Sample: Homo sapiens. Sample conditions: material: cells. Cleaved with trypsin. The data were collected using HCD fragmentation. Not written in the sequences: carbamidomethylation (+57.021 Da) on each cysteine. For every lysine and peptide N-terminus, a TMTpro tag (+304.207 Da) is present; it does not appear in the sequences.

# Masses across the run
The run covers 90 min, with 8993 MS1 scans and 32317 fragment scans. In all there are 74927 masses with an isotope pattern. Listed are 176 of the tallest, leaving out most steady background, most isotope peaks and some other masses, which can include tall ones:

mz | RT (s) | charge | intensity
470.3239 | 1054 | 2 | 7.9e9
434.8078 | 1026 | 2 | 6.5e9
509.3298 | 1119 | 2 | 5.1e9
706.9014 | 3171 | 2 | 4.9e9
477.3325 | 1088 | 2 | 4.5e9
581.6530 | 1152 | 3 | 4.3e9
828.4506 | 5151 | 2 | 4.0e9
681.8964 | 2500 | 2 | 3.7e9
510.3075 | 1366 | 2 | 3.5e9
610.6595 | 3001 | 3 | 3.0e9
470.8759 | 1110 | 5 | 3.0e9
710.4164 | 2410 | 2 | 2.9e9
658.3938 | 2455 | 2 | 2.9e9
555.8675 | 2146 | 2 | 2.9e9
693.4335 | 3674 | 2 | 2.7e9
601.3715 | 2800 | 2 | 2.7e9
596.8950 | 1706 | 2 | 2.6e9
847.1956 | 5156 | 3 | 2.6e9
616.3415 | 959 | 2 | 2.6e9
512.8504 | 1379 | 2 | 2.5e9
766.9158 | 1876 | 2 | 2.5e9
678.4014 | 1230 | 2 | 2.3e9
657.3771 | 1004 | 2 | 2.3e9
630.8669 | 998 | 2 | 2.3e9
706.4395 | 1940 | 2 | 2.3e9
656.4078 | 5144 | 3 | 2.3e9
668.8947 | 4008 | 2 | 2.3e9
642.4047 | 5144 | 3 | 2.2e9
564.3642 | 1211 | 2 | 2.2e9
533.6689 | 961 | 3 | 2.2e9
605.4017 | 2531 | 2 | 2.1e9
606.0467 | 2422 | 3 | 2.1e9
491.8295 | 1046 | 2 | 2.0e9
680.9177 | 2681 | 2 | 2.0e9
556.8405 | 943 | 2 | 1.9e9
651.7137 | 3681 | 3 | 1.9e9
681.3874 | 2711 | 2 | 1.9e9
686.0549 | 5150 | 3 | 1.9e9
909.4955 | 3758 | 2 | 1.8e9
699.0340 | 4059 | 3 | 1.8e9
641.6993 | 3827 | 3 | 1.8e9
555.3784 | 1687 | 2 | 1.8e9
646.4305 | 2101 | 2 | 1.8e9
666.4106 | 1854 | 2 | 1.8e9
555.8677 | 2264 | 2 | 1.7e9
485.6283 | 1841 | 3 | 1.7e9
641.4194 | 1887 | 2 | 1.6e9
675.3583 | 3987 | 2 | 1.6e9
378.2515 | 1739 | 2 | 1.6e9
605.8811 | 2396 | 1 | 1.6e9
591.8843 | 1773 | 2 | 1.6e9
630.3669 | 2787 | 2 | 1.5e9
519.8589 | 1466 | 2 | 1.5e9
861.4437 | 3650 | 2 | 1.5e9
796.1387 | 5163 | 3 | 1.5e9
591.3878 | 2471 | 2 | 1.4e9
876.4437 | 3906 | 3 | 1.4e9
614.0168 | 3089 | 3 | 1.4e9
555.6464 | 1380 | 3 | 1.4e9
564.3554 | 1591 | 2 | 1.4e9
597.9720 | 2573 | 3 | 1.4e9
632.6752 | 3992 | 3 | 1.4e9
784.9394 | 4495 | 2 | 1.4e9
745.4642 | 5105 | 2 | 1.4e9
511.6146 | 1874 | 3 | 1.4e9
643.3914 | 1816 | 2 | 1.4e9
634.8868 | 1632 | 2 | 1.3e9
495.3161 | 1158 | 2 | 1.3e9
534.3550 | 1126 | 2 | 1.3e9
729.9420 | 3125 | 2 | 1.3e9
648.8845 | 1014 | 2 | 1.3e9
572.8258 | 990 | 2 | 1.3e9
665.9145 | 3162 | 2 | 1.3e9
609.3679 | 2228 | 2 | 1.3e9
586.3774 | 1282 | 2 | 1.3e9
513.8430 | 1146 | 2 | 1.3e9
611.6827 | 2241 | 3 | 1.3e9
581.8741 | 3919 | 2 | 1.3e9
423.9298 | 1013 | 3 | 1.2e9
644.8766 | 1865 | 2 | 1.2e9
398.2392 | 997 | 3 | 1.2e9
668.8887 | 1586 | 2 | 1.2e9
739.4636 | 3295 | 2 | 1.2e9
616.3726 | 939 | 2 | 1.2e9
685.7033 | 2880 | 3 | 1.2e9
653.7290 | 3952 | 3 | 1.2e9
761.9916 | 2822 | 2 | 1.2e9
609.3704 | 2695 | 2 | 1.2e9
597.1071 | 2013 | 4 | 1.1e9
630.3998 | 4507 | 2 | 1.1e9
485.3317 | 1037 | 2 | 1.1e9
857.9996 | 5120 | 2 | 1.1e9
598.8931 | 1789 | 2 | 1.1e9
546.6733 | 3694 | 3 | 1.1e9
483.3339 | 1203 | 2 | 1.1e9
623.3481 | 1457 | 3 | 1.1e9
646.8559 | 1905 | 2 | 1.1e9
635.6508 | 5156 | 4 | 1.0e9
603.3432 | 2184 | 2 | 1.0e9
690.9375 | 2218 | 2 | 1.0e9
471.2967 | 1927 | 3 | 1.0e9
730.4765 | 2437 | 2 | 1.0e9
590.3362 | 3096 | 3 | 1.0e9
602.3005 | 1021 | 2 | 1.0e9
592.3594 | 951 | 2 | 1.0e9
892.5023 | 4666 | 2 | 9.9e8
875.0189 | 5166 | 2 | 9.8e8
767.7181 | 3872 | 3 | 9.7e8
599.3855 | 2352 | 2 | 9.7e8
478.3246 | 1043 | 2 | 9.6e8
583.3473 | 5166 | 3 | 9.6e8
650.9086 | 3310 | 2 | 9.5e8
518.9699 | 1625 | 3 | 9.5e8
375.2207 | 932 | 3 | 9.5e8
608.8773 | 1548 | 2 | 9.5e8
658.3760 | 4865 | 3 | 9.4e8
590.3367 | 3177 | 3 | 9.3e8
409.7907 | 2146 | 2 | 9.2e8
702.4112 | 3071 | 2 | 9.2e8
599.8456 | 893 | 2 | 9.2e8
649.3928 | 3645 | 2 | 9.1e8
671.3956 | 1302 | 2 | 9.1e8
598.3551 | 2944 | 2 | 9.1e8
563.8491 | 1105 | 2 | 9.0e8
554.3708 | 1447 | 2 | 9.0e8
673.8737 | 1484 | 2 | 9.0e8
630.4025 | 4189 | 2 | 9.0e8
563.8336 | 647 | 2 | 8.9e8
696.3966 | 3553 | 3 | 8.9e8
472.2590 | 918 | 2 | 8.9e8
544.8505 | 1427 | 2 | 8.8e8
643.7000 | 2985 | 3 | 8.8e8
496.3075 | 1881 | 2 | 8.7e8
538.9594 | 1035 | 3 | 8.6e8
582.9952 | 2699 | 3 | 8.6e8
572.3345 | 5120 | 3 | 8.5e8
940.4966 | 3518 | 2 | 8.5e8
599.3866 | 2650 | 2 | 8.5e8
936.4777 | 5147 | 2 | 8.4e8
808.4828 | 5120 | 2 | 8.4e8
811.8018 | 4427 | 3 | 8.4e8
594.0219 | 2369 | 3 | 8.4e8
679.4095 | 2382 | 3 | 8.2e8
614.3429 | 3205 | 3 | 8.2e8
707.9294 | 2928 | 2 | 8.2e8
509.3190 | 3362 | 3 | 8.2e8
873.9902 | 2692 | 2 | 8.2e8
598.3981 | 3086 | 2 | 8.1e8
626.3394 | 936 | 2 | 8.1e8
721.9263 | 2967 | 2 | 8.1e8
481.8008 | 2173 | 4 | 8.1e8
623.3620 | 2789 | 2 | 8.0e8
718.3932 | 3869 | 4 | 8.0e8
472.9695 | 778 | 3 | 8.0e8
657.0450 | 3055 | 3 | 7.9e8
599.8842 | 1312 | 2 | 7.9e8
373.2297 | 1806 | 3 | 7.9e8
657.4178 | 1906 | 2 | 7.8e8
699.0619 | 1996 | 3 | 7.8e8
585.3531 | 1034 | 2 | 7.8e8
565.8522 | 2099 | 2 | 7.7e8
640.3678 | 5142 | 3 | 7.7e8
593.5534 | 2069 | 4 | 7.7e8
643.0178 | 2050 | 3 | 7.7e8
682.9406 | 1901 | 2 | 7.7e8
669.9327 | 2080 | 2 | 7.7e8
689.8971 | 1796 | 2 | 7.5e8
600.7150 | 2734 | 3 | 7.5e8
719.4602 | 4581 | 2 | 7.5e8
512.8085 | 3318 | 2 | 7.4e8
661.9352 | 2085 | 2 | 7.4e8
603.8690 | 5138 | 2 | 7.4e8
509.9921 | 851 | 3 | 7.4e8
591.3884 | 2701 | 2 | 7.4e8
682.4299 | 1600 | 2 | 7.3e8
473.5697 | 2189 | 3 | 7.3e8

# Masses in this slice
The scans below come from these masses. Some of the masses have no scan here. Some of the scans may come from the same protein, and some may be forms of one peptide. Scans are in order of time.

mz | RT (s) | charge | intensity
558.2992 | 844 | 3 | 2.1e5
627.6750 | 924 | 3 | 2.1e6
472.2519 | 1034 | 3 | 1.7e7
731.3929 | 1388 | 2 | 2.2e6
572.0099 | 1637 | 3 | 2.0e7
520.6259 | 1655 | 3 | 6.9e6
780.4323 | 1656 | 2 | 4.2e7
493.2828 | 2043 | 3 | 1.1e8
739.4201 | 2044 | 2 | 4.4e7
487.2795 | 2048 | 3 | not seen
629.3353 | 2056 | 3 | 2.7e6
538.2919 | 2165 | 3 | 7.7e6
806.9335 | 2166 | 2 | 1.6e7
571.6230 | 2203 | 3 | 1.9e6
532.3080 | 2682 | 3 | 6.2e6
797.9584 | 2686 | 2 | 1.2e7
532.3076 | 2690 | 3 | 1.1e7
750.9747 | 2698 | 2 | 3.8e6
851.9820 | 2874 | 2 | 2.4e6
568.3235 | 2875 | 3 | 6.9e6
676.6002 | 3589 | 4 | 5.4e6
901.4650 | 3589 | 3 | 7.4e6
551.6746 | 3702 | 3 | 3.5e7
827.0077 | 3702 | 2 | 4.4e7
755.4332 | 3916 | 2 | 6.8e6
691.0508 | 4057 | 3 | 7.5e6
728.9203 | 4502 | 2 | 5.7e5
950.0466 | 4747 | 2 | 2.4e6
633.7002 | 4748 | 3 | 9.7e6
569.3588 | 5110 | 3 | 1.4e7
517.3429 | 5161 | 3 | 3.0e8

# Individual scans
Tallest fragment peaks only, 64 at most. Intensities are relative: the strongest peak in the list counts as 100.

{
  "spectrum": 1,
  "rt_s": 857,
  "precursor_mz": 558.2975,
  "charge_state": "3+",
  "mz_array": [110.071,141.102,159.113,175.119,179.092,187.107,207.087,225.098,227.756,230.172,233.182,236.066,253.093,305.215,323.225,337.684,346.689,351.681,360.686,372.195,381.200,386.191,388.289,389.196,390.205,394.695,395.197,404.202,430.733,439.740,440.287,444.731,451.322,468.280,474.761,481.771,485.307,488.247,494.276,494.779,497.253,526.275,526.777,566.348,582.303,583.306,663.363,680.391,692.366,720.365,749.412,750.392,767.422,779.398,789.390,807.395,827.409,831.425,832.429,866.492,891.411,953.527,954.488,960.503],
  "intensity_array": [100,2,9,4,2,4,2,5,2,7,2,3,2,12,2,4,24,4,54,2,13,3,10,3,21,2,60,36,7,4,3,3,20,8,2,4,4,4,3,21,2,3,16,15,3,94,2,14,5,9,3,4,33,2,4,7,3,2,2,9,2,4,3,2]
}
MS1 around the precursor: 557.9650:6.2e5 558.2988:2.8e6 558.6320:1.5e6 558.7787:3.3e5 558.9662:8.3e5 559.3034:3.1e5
Interpretation: YDHSVSNDK [high]
From: Cyclic AMP-dependent transcription factor ATF-6 alpha (ATF6, P18850)
Fragment annotation:
451.322,y1+
566.348,y2+
680.391,y3+
767.422,y4+
866.492,y5+
953.527,y6+
468.280,b1+
583.306,b2+
720.365,b3+
360.686,b3++
807.395,b4+
404.202,b4++
497.253,b6++
663.363,y3-NH3+
749.412,y4-H2O+
750.392,y4-NH3+
351.681,b3-H2O++
789.390,b4-H2O+
395.197,b4-H2O++
444.731,b5-H2O++
488.247,b6-H2O++
440.287,a1+
692.366,a3+
779.398,a4+
159.113,SV-CO internal
187.107,SV internal
207.087,HS-H2O internal
225.098,HS internal
253.093,DH internal
110.071,immonium H
305.215,whole tag

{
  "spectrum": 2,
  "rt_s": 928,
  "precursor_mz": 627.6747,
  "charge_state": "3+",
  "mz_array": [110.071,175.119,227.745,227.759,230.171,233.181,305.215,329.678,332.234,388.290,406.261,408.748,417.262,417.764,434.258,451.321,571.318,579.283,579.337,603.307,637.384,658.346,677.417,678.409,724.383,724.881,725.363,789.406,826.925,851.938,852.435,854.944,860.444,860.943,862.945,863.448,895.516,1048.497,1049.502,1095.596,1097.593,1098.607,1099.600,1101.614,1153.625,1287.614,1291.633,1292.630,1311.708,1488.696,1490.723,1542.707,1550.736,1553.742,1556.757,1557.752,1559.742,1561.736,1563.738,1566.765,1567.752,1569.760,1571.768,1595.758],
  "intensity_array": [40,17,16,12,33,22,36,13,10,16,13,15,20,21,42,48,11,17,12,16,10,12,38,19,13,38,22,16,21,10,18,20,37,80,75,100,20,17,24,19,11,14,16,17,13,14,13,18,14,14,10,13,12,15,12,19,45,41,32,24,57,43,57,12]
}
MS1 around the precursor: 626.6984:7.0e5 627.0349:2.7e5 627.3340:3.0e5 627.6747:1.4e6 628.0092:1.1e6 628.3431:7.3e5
Interpretation: EHSAFGDRPEK [high]
From: Protein transport protein Sec16A (SEC16A, O15027)
Fragment annotation:
451.321,y1+
677.417,y3+
417.262,y4++
724.383,y10++
434.258,b1+
571.318,b2+
658.346,b3+
329.678,b3++
1048.497,b7+
408.748,y4-NH3++
406.261,a1+
110.071,immonium H
305.215,whole tag
417.764,y4++ M+1

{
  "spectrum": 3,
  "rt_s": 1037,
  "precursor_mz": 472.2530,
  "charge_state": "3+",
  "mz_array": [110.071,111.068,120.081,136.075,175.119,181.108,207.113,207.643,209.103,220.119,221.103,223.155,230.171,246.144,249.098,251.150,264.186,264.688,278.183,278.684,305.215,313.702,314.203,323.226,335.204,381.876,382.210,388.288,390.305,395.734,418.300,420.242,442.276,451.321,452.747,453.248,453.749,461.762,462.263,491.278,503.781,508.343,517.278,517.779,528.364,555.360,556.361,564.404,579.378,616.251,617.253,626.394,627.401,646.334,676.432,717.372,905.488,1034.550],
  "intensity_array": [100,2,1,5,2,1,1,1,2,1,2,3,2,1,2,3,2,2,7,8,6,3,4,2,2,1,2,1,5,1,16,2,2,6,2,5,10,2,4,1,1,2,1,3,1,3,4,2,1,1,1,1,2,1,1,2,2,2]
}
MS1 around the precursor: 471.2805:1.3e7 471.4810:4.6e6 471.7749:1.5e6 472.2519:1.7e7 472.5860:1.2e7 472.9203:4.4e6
Interpretation: none found

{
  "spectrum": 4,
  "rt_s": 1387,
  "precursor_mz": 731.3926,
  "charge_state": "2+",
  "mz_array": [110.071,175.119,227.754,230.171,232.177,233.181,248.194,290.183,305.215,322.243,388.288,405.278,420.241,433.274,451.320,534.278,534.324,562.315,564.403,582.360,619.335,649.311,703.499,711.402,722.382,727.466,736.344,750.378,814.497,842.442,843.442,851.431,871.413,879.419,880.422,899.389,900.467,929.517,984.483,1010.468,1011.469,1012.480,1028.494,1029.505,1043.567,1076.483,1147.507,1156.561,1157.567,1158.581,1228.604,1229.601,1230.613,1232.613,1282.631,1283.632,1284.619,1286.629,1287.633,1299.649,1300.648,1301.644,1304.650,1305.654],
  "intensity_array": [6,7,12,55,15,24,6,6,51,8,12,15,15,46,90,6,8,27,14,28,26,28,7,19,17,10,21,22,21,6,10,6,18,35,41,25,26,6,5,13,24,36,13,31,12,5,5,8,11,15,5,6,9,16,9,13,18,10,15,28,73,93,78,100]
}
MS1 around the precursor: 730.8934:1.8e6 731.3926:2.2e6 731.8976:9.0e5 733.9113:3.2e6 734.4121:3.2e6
Interpretation: QEGMEMK isolated at M+1 [high]
From: Hyaluronan mediated motility receptor (HMMR, O75330)
Fragment annotation:
451.320,y1+
582.360,y2+
711.402,y3+
842.442,y4+
433.274,b1+
562.315,b2+
619.335,b3+
750.378,b4+
879.419,b5+
1010.468,b6+
1011.469,y6-NH3+
405.278,a1+
534.324,a2+
722.382,precursor-NH3++
305.215,whole tag
843.442,y4+ M+1
880.422,b5+ M+1
1012.480,y6-NH3+ M+1

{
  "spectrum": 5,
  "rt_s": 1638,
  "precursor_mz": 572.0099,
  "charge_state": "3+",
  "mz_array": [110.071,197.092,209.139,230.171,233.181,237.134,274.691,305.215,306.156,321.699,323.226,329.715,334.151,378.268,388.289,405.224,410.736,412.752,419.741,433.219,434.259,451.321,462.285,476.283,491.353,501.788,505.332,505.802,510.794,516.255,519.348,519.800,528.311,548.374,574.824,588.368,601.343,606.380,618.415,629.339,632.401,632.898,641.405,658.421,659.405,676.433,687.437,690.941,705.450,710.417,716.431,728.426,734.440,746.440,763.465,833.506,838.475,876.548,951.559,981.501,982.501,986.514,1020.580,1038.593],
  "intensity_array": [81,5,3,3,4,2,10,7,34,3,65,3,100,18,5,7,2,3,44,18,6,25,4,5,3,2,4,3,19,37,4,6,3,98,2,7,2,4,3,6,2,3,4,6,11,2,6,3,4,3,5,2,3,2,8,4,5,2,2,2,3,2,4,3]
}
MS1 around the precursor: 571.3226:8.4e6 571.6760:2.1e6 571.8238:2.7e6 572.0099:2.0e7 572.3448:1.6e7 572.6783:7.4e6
Interpretation: VN[-17.0265]HVTLSQPK [low]
From: Beta-2-microglobulin (B2M, P61769), if the peptide is right
Fragment annotation:
451.321,y1+
548.374,y2+
274.691,y2++
676.433,y3+
763.465,y4+
876.548,y5+
838.475,b5+
419.741,b5++
951.559,b6+
476.283,b6++
1038.593,b7+
519.800,b7++
658.421,y3-H2O+
659.405,y3-NH3+
746.440,y4-NH3+
410.736,b5-H2O++
1020.580,b7-H2O+
510.794,b7-H2O++
574.824,b8-H2O++
209.139,HV-CO internal
237.134,HV internal
334.151,N[-17.0265]HV internal
110.071,immonium H
305.215,whole tag

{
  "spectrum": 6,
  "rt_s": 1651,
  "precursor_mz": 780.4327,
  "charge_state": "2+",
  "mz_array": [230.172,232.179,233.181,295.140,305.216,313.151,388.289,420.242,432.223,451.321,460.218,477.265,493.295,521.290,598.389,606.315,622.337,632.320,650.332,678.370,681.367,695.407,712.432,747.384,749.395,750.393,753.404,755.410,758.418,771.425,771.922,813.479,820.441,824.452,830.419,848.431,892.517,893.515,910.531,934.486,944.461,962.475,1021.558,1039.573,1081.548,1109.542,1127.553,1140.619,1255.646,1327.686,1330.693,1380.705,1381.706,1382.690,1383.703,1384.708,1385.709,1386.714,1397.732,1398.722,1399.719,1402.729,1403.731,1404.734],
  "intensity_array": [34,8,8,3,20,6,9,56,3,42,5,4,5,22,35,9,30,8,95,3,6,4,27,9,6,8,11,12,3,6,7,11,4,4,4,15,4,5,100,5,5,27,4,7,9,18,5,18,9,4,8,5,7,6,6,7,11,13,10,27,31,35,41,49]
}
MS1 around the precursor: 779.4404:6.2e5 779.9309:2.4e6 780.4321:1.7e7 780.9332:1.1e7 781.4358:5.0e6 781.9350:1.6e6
Interpretation: DTEPTNFK [high]
From: Condensin complex subunit 2 (NCAPH, Q15003)
Fragment annotation:
451.321,y1+
598.389,y2+
712.432,y3+
813.479,y4+
910.531,y5+
1039.573,y6+
1140.619,y7+
420.242,b1+
521.290,b2+
650.332,b3+
747.384,b4+
848.431,b5+
962.475,b6+
1109.542,b7+
695.407,y3-NH3+
892.517,y5-H2O+
1021.558,y6-H2O+
632.320,b3-H2O+
830.419,b5-H2O+
944.461,b6-H2O+
493.295,a2+
622.337,a3+
820.441,a5+
934.486,a6+
1081.548,a7+
771.425,precursor-H2O++
771.922,precursor-NH3++
295.140,PTN-H2O internal
313.151,PTN internal
460.218,PTNF internal
305.216,whole tag

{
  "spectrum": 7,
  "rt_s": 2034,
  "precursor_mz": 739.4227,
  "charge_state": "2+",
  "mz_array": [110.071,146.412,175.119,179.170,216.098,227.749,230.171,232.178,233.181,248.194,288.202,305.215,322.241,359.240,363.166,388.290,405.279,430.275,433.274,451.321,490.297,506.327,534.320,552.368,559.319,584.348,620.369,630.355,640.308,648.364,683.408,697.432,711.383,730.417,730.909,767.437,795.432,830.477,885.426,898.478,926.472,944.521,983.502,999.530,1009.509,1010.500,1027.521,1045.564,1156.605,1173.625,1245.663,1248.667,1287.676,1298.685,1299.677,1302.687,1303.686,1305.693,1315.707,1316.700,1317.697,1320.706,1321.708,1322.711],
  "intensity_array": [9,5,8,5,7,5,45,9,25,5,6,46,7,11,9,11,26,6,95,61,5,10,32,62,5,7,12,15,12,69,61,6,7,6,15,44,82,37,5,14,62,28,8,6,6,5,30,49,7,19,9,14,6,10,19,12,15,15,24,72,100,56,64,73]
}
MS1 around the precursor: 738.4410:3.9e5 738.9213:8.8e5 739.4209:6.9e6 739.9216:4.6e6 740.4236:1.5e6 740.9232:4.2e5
Interpretation: QTNFMTK [high]
From: Tyrosine--tRNA ligase, cytoplasmic (YARS1, P54577)
Fragment annotation:
451.321,y1+
552.368,y2+
683.408,y3+
830.477,y4+
944.521,y5+
1045.564,y6+
433.274,b1+
534.320,b2+
648.364,b3+
795.432,b4+
926.472,b5+
1027.521,b6+
630.355,b3-H2O+
1009.509,b6-H2O+
1010.500,b6-NH3+
405.279,a1+
506.327,a2+
620.369,a3+
767.437,a4+
898.478,a5+
999.530,a6+
730.417,precursor-H2O++
730.909,precursor-NH3++
216.098,TN internal
363.166,TNF internal
305.215,whole tag

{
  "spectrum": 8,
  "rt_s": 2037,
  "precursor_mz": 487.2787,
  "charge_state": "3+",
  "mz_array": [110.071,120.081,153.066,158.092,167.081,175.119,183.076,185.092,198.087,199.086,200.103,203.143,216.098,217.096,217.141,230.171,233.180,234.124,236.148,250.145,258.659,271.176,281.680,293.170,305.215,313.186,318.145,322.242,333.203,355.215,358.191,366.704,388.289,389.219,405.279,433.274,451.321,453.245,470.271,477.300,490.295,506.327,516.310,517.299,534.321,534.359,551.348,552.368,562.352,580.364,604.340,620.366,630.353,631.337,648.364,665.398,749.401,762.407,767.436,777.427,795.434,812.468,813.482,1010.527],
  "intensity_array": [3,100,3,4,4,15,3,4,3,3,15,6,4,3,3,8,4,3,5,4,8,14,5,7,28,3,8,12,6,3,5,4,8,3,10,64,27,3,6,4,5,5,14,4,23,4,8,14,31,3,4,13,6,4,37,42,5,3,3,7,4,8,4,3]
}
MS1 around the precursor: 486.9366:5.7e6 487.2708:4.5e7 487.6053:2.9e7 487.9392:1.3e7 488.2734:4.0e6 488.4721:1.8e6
Interpretation: QTNFMT[-18.0106]K [very low]
From: Tyrosine--tRNA ligase, cytoplasmic (YARS1, P54577), if the peptide is right
Fragment annotation:
451.321,y1+
534.359,y2+
665.398,y3+
333.203,y3++
812.468,y4+
433.274,b1+
534.321,b2+
648.364,b3+
795.434,b4+
1010.527,y6-NH3+
516.310,b2-H2O+
517.299,b2-NH3+
630.353,b3-H2O+
631.337,b3-NH3+
777.427,b4-H2O+
405.279,a1+
506.327,a2+
620.366,a3+
767.436,a4+
198.087,TN-H2O internal
216.098,TN internal
120.081,immonium F
305.215,whole tag

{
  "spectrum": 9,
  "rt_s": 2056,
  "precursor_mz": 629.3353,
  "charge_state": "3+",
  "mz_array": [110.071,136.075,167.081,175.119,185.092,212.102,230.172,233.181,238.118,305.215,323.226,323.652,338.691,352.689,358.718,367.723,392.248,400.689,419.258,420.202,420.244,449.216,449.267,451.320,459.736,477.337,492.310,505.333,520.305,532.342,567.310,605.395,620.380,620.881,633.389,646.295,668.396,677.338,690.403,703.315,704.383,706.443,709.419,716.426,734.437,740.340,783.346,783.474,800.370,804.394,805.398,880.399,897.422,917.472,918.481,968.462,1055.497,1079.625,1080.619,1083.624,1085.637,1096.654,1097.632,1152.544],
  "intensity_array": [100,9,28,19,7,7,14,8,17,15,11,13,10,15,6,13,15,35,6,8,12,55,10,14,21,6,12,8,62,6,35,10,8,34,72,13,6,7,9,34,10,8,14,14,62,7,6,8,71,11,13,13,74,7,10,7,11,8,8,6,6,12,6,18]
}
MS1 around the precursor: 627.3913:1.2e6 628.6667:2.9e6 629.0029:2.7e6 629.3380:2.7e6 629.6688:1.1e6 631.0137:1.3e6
Interpretation: SGALTPSAPPGPEMNR [fairly high]
From: Protein transport protein Sec16A (SEC16A, O15027)
Fragment annotation:
175.119,y1+
420.202,y3+
646.295,y5+
323.652,y5++
703.315,y6+
800.370,y7+
400.689,y7++
897.422,y8+
449.216,y8++
968.462,y9+
1055.497,y10+
1152.544,y11+
392.248,b1+
449.267,b2+
520.305,b3+
633.389,b4+
734.437,b5+
783.346,y7-NH3+
880.399,y8-NH3+
716.426,b5-H2O+
492.310,a3+
605.395,a4+
706.443,a5+
167.081,PS-H2O internal
185.092,PS internal
305.215,whole tag

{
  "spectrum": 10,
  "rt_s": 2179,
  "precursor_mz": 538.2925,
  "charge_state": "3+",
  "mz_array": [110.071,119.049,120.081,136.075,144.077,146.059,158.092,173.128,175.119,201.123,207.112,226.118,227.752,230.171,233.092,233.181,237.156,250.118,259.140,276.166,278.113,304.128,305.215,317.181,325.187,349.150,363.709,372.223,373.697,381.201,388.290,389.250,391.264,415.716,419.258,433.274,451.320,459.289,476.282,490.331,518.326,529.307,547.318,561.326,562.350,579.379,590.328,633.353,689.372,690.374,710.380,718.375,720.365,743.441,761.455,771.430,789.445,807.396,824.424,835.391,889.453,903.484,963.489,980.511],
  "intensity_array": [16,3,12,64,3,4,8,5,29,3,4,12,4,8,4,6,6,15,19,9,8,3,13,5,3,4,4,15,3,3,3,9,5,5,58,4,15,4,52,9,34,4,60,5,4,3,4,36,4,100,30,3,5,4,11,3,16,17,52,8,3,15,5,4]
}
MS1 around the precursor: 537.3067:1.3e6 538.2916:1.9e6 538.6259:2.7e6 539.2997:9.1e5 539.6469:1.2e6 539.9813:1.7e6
Interpretation: NVDGVNYASITR [high]
From: Cathepsin Z (CTSZ, Q9UBR2)
Fragment annotation:
175.119,y1+
276.166,y2+
389.250,y3+
476.282,y4+
547.318,y5+
710.380,y6+
824.424,y7+
980.511,y9+
419.258,b1+
518.326,b2+
633.353,b3+
690.374,b4+
789.445,b5+
903.484,b6+
158.092,y1-NH3+
259.140,y2-NH3+
372.223,y3-NH3+
529.307,y5-H2O+
807.396,y7-NH3+
963.489,y9-NH3+
771.430,b5-H2O+
391.264,a1+
490.331,a2+
173.128,SI-CO internal
201.123,SI internal
250.118,NY-CO internal
278.113,NY internal
349.150,NYA internal
136.075,immonium Y
305.215,whole tag

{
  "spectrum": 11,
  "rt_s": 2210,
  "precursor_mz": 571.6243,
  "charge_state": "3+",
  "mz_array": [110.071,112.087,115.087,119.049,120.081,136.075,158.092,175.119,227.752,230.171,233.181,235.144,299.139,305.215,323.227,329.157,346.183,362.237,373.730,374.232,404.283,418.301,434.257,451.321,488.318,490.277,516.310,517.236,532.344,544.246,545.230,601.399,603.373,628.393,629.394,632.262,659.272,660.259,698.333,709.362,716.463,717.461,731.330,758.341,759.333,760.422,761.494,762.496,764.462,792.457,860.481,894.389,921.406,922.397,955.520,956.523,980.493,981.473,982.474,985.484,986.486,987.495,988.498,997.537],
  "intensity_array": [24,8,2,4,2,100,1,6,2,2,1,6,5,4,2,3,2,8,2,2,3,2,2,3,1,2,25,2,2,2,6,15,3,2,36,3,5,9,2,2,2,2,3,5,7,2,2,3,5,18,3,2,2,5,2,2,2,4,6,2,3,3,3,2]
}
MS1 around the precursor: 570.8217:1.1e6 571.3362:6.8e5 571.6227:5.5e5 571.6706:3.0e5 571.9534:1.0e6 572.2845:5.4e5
Interpretation: GPGLYYVD[-18.0106]SEGNR [low] / GPGLYYVDS[-18.0106]EGNR [very low] / GPGLYYVDSE[-18.0106]GNR [very low]
The peaks do not settle the modification site.
From: Proteasome subunit beta type-5 (PSMB5, P28074)
Fragment annotation for the leading candidate:
175.119,y1+
346.183,y3+
659.272,y6+
758.341,y7+
921.406,y8+
362.237,b1+
516.310,b3+
629.394,b4+
792.457,b5+
955.520,b6+
158.092,y1-NH3+
329.157,y3-NH3+
544.246,y5-H2O+
545.230,y5-NH3+
488.318,a3+
601.399,a4+
764.462,a5+
112.087,immonium R-NH3
136.075,immonium Y
305.215,whole tag
956.523,b6+ M+1

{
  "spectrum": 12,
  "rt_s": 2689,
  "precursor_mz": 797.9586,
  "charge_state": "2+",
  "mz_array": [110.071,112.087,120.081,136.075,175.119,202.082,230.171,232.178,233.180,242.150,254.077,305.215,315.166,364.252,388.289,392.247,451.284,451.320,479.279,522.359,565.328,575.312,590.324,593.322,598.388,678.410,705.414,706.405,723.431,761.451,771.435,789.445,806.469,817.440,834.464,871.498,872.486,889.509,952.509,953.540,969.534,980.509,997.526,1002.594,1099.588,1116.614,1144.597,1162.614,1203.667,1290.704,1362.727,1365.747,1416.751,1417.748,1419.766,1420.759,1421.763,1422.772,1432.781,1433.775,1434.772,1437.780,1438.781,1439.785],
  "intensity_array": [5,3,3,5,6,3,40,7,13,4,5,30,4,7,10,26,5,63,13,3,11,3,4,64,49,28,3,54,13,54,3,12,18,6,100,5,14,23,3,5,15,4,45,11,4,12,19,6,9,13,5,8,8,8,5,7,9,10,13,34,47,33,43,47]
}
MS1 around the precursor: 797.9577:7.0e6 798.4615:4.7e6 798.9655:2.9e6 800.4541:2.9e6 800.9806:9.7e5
Interpretation: SSNLQYFK [high]
From: Huntingtin-interacting protein 1 (HIP1, O00291)
Fragment annotation:
451.320,y1+
598.388,y2+
761.451,y3+
889.509,y4+
1002.594,y5+
1203.667,y7+
392.247,b1+
479.279,b2+
593.322,b3+
706.405,b4+
834.464,b5+
997.526,b6+
1144.597,b7+
871.498,y4-H2O+
872.486,y4-NH3+
575.312,b3-H2O+
817.440,b5-NH3+
980.509,b6-NH3+
364.252,a1+
451.284,a2+
565.328,a3+
678.410,a4+
806.469,a5+
969.534,a6+
789.445,precursor-NH3++
202.082,SN internal
242.150,LQ internal
315.166,SNL internal
120.081,immonium F
136.075,immonium Y
305.215,whole tag

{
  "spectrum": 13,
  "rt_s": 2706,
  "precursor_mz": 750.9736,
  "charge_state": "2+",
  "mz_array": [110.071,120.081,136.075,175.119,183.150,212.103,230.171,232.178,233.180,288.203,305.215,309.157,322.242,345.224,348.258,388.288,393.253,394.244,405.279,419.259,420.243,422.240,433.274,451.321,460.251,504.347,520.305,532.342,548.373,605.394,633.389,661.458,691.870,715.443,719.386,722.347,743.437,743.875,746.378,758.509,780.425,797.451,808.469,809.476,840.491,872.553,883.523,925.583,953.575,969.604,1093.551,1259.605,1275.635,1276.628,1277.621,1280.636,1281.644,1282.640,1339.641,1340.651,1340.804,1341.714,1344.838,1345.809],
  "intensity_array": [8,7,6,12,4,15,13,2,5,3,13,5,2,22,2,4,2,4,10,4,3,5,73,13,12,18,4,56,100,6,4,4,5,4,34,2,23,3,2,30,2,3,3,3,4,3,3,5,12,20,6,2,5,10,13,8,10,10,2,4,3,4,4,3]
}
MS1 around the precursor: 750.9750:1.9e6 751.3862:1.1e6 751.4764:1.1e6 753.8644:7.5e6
Interpretation: QVPNPLPK [high]
From: Huntingtin-interacting protein 1 (HIP1, O00291)
Fragment annotation:
451.321,y1+
548.373,y2+
661.458,y3+
758.509,y4+
872.553,y5+
969.604,y6+
433.274,b1+
532.342,b2+
743.437,b4+
840.491,b5+
953.575,b6+
405.279,a1+
504.347,a2+
715.443,a4+
925.583,a6+
212.103,PN internal
309.157,PNP internal
422.240,PNPL internal
305.215,whole tag

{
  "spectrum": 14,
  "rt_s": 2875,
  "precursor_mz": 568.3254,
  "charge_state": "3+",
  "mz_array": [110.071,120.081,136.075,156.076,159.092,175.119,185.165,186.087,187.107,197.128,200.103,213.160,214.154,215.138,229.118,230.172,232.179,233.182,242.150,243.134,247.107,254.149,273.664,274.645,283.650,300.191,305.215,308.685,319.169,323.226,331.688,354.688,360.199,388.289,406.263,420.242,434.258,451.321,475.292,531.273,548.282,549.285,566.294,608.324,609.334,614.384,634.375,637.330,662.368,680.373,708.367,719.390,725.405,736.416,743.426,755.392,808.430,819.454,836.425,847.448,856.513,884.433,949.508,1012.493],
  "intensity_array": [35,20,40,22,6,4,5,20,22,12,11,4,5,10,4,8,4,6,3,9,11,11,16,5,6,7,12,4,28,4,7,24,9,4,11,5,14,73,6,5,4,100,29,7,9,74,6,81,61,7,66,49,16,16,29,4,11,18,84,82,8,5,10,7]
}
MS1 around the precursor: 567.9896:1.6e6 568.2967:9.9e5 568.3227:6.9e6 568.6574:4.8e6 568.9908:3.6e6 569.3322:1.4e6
Interpretation: EDLGQLEYK [fairly high]
From: Transcription termination factor 4, mitochondrial (MTERF4, Q7Z6M4)
Fragment annotation:
451.321,y1+
614.384,y2+
743.426,y3+
856.513,y4+
434.258,b1+
549.285,b2+
662.368,b3+
719.390,b4+
847.448,b5+
420.242,y4-NH3++
531.273,b2-H2O+
406.263,a1+
634.375,a3+
819.454,a5+
186.087,GQ internal
214.154,QL-CO internal
215.138,LE-CO internal
229.118,DL internal
242.150,QL internal
243.134,LE internal
136.075,immonium Y
305.215,whole tag

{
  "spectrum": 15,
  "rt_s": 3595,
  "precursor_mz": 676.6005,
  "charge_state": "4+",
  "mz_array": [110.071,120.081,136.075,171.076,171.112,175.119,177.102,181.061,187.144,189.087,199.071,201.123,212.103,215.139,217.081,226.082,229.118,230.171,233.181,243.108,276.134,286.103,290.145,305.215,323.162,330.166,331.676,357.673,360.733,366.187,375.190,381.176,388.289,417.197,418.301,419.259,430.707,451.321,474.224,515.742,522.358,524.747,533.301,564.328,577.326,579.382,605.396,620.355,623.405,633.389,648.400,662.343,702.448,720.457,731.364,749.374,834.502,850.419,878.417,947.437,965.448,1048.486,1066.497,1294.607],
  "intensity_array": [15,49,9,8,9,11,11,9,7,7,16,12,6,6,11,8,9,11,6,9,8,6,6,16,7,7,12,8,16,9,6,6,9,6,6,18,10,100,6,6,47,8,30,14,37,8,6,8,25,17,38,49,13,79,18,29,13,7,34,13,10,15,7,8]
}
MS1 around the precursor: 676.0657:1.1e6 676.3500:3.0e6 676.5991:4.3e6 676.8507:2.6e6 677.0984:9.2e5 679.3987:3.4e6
Interpretation: NNESESTLDLEGFQNPTAK isolated at M+1 [high]
From: Terminal uridylyltransferase 7 (TUT7, Q5VYS8)
Fragment annotation:
451.321,y1+
522.358,y2+
623.405,y3+
720.457,y4+
360.733,y4++
834.502,y5+
419.259,b1+
533.301,b2+
662.343,b3+
749.374,b4+
878.417,b5+
965.448,b6+
1066.497,b7+
1294.607,b9+
605.396,y3-H2O+
702.448,y4-H2O+
731.364,b4-H2O+
947.437,b6-H2O+
1048.486,b7-H2O+
850.419,a5+
171.076,ST-H2O internal
187.144,TL-CO internal
189.087,ST internal
199.071,ES-H2O internal
201.123,LD-CO internal
212.103,NP internal
215.139,TL internal
217.081,ES internal
229.118,LD internal
243.108,QN internal
276.134,FQ internal
330.166,TLD internal
417.197,STLD internal
120.081,immonium F
305.215,whole tag

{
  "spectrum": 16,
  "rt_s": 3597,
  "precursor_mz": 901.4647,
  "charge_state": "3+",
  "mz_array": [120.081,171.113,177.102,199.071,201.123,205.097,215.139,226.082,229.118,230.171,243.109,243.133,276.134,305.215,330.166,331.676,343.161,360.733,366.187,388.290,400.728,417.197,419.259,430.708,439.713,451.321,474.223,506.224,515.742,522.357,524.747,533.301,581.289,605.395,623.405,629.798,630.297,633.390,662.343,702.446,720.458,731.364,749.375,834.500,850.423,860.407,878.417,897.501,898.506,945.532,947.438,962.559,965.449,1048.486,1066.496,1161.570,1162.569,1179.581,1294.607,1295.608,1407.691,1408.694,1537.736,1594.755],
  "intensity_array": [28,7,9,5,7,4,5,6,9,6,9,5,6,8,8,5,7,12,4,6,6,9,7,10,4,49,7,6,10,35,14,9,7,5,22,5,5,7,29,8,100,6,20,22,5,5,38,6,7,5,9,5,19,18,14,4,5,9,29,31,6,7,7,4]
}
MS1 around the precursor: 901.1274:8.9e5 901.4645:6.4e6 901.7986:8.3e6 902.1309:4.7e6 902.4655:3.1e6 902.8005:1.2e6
Interpretation: NNESESTLDLEGFQNPTAK [high]
From: Terminal uridylyltransferase 7 (TUT7, Q5VYS8)
Fragment annotation:
451.321,y1+
522.357,y2+
623.405,y3+
720.458,y4+
360.733,y4++
834.500,y5+
962.559,y6+
419.259,b1+
533.301,b2+
662.343,b3+
749.375,b4+
878.417,b5+
965.449,b6+
1066.496,b7+
1179.581,b8+
1294.607,b9+
1407.691,b10+
605.395,y3-H2O+
702.446,y4-H2O+
945.532,y6-NH3+
731.364,b4-H2O+
860.407,b5-H2O+
947.438,b6-H2O+
1048.486,b7-H2O+
1161.570,b8-H2O+
850.423,a5+
177.102,GF-CO internal
201.123,LD-CO internal
205.097,GF internal
215.139,TL internal
229.118,LD internal
243.109,QN internal
243.133,LE internal
276.134,FQ internal
330.166,TLD internal
417.197,STLD internal
120.081,immonium F
305.215,whole tag
1162.569,b8-H2O+ M+1
1295.608,b9+ M+1
1408.694,b10+ M+1

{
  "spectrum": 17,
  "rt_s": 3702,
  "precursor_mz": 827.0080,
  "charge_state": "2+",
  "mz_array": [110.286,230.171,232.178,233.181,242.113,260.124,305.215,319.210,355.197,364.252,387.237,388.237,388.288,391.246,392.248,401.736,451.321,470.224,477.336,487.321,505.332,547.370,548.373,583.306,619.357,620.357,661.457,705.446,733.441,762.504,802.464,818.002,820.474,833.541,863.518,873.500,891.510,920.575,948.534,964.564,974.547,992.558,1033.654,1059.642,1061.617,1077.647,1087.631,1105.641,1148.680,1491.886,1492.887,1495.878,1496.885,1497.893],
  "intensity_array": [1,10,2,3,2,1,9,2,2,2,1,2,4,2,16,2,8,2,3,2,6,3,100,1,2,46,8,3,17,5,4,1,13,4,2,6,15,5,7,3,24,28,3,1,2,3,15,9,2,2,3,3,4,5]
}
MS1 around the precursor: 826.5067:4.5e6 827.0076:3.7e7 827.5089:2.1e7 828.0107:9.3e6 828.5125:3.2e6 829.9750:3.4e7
Interpretation: SIDISATIPK [high]
From: Condensin complex subunit 2 (NCAPH, Q15003)
Fragment annotation:
451.321,y1+
548.373,y2+
661.457,y3+
762.504,y4+
833.541,y5+
920.575,y6+
1033.654,y7+
1148.680,y8+
392.248,b1+
505.332,b2+
620.357,b3+
733.441,b4+
820.474,b5+
891.510,b6+
992.558,b7+
1105.641,b8+
487.321,b2-H2O+
802.464,b5-H2O+
873.500,b6-H2O+
974.547,b7-H2O+
1087.631,b8-H2O+
364.252,a1+
477.336,a2+
705.446,a4+
863.518,a6+
964.564,a7+
1077.647,a8+
818.002,precursor-H2O++
242.113,SAT-H2O internal
260.124,SAT internal
305.215,whole tag

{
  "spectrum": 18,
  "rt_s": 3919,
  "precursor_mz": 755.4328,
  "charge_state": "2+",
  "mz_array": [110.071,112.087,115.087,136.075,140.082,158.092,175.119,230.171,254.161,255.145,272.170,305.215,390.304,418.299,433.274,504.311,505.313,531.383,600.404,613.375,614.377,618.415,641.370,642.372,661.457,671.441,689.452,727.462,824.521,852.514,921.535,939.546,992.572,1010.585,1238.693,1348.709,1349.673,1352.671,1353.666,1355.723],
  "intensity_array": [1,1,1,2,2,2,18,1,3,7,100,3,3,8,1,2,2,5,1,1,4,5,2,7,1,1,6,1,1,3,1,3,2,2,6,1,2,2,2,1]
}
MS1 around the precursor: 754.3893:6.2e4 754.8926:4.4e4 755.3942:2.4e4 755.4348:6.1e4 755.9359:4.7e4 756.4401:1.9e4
Interpretation: LLSAYSAIDPR [high]
From: Terminal uridylyltransferase 7 (TUT7, Q5VYS8)
Fragment annotation:
175.119,y1+
272.170,y2+
418.299,b1+
531.383,b2+
618.415,b3+
689.452,b4+
852.514,b5+
939.546,b6+
1010.585,b7+
1238.693,b9+
158.092,y1-NH3+
254.161,y2-H2O+
255.145,y2-NH3+
600.404,b3-H2O+
671.441,b4-H2O+
921.535,b6-H2O+
992.572,b7-H2O+
390.304,a1+
661.457,a4+
824.521,a5+
112.087,immonium R-NH3
136.075,immonium Y
305.215,whole tag

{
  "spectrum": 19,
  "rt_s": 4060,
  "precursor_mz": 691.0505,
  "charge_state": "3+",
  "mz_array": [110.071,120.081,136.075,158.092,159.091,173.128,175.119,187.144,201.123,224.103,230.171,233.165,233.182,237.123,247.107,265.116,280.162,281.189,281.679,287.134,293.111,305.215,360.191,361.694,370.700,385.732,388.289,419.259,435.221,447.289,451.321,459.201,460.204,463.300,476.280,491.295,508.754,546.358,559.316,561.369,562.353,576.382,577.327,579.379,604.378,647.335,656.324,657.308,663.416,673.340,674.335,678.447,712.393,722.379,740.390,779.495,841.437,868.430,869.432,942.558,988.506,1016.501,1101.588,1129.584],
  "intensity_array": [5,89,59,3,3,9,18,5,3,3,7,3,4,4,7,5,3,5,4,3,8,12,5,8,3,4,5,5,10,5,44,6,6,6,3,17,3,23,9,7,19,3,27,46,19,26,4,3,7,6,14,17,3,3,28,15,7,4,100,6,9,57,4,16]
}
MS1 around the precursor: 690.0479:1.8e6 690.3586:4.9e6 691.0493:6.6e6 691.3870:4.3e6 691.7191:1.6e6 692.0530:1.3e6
Interpretation: NGTYEFLYTVQK [high]
From: Tripartite motif-containing protein 2 (TRIM2, Q9C040)
Fragment annotation:
451.321,y1+
579.379,y2+
678.447,y3+
779.495,y4+
942.558,y5+
419.259,b1+
476.280,b2+
577.327,b3+
740.390,b4+
869.432,b5+
1016.501,b6+
1129.584,b7+
561.369,y2-H2O+
562.353,y2-NH3+
281.679,y2-NH3++
559.316,b3-H2O+
722.379,b4-H2O+
712.393,a4+
841.437,a5+
988.506,a6+
1101.588,a7+
173.128,TV-CO internal
201.123,TV internal
237.123,TY-CO internal
247.107,TY-H2O internal
265.116,TY internal
293.111,YE internal
120.081,immonium F
136.075,immonium Y
305.215,whole tag

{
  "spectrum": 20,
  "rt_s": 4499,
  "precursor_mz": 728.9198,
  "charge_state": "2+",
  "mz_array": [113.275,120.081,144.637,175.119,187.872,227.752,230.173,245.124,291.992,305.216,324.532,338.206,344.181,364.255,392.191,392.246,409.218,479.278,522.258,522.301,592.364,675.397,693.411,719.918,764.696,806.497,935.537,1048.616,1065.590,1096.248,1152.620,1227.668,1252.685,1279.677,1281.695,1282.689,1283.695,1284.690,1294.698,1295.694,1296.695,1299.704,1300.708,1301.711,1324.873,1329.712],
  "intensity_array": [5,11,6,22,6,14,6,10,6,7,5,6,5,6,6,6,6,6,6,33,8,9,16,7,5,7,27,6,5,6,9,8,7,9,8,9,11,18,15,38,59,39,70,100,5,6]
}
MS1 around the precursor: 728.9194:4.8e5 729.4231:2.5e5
Interpretation: SSLTLELFSR [high]
From: Mitotic spindle assembly checkpoint protein MAD1 (MAD1L1, Q9Y6D9)
Fragment annotation:
175.119,y1+
409.218,y3+
522.301,y4+
1065.590,y9+
392.246,b1+
479.278,b2+
592.364,b3+
693.411,b4+
806.497,b5+
935.537,b6+
1048.616,b7+
245.124,y2-NH3+
392.191,y3-NH3+
675.397,b4-H2O+
364.255,a1+
719.918,precursor-H2O++
344.181,TLE internal
120.081,immonium F
305.216,whole tag

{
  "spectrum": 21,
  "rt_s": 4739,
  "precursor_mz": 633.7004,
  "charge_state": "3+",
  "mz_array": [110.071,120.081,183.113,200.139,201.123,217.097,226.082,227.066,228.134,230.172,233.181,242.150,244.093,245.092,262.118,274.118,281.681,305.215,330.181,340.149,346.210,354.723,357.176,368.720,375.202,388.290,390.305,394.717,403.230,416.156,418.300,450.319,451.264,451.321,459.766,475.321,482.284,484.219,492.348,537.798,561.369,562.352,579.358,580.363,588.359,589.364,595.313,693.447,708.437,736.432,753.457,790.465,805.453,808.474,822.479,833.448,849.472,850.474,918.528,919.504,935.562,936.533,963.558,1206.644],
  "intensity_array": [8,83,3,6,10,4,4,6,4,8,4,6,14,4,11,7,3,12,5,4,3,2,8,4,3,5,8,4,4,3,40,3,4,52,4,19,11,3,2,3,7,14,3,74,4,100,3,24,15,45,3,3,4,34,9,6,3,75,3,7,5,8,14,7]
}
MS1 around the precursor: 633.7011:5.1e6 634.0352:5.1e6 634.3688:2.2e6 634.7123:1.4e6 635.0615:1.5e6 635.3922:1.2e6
Interpretation: LGNFNLQDIEK [high]
From: Terminal uridylyltransferase 7 (TUT7, Q5VYS8)
Fragment annotation:
451.321,y1+
580.363,y2+
693.447,y3+
808.474,y4+
936.533,y5+
418.300,b1+
475.321,b2+
589.364,b3+
736.432,b4+
850.474,b5+
963.558,b6+
1206.644,b8+
562.352,y2-H2O+
281.681,y2-H2O++
790.465,y4-H2O+
918.528,y5-H2O+
919.504,y5-NH3+
459.766,y5-H2O++
833.448,b5-NH3+
390.305,a1+
561.369,a3+
708.437,a4+
822.479,a5+
935.562,a6+
200.139,NL-CO internal
228.134,NL internal
242.150,LQ internal
244.093,QD internal
262.118,NF internal
357.176,LQD internal
375.202,FNL internal
120.081,immonium F
305.215,whole tag

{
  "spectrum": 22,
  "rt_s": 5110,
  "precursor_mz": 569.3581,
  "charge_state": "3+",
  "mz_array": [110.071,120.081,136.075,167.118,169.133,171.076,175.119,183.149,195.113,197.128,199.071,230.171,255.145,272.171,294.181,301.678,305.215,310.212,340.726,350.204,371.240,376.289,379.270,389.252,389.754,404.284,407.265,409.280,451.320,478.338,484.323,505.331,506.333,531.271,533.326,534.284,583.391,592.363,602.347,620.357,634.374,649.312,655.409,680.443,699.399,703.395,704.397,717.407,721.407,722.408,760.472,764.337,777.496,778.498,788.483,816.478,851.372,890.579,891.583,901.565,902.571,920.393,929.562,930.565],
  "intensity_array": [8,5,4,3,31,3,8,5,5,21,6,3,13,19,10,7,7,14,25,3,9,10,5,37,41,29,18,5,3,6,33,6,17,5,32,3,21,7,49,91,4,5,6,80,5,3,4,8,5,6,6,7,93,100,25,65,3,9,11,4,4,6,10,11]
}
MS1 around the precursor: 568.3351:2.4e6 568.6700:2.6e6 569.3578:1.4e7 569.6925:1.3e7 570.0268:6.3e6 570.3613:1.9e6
Interpretation: VESPVLPPVLVPR [high]
From: Mothers against decapentaplegic homolog 5 (SMAD5, Q99717) (or a close relative)
Fragment annotation:
175.119,y1+
272.171,y2+
371.240,y3+
484.323,y4+
583.391,y5+
680.443,y6+
340.726,y6++
777.496,y7+
389.252,y7++
890.579,y8+
404.284,b1+
533.326,b2+
620.357,b3+
717.407,b4+
816.478,b5+
929.562,b6+
255.145,y2-NH3+
760.472,y7-NH3+
602.347,b3-H2O+
699.399,b4-H2O+
376.289,a1+
505.331,a2+
592.363,a3+
788.483,a5+
901.565,a6+
167.118,PP-CO internal
169.133,PV-CO internal
195.113,PP internal
197.128,PV internal
294.181,PPV internal
310.212,PVL internal
407.265,PVLP internal
409.280,PVLV internal
506.333,PPVLV internal
305.215,whole tag
902.571,a6+ M+1
930.565,b6+ M+1

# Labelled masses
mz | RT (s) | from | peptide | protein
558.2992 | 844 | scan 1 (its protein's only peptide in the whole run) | YDHSVSNDK | ATF6 (rests on one peptide)
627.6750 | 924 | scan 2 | EHSAFGDRPEK | SEC16A
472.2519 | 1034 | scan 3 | unlabelled | -
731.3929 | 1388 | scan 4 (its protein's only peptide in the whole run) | QEGMEMK isolated at M+1 | HMMR (rests on one peptide)
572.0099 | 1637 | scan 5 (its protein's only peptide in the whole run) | VN[-17.0265]HVTLSQPK (uncertain) | B2M, if the peptide is right (rests on one peptide)
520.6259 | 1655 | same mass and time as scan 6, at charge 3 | DTEPTNFK | NCAPH
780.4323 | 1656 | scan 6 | DTEPTNFK | NCAPH
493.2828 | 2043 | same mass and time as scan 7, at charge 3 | QTNFMTK | YARS1
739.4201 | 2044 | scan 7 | QTNFMTK | YARS1
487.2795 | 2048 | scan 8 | QTNFMT[-18.0106]K (only a guess) | YARS1, if the peptide is right
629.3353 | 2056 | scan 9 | SGALTPSAPPGPEMNR | SEC16A
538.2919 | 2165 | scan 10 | NVDGVNYASITR | CTSZ
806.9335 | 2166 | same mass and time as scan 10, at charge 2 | NVDGVNYASITR | CTSZ
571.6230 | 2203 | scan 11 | GPGLYYVD[-18.0106]SEGNR (site uncertain) | PSMB5
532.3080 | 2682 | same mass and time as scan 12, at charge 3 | SSNLQYFK | HIP1
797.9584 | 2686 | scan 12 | SSNLQYFK | HIP1
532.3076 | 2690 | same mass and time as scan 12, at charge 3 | SSNLQYFK | HIP1
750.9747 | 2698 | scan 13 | QVPNPLPK | HIP1
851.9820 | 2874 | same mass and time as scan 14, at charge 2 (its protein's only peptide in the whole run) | EDLGQLEYK | MTERF4 (rests on one peptide)
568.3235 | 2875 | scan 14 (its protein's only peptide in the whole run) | EDLGQLEYK | MTERF4 (rests on one peptide)
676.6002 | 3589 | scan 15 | NNESESTLDLEGFQNPTAK isolated at M+1 | TUT7
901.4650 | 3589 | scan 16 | NNESESTLDLEGFQNPTAK | TUT7
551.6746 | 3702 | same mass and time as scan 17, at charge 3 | SIDISATIPK | NCAPH
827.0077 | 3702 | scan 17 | SIDISATIPK | NCAPH
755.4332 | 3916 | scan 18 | LLSAYSAIDPR | TUT7
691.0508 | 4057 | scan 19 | NGTYEFLYTVQK | TRIM2
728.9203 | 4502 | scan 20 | SSLTLELFSR | MAD1L1
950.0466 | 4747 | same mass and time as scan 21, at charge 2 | LGNFNLQDIEK | TUT7
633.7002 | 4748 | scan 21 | LGNFNLQDIEK | TUT7
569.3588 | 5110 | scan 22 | VESPVLPPVLVPR | SMAD5 (or a close relative)
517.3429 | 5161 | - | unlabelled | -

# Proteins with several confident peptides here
- Scans 2 and 9: 2 peptides of Protein transport protein Sec16A (SEC16A, O15027). These scans cover residues 125-140 and 1303-1313 of its 2357 residues.
- Scans 6 and 17: 2 peptides of Condensin complex subunit 2 (NCAPH, Q15003). These scans cover residues 92-101 and 145-152 of its 741 residues.
- Scans 12 and 13: 2 peptides of Huntingtin-interacting protein 1 (HIP1, O00291). These scans cover residues 10-17 and 276-283 of its 1037 residues.
- Scans 15, 16, 18 and 21: 3 peptides of Terminal uridylyltransferase 7 (TUT7, Q5VYS8). These scans cover residues 494-504, 780-798 and 1133-1143 of its 1495 residues.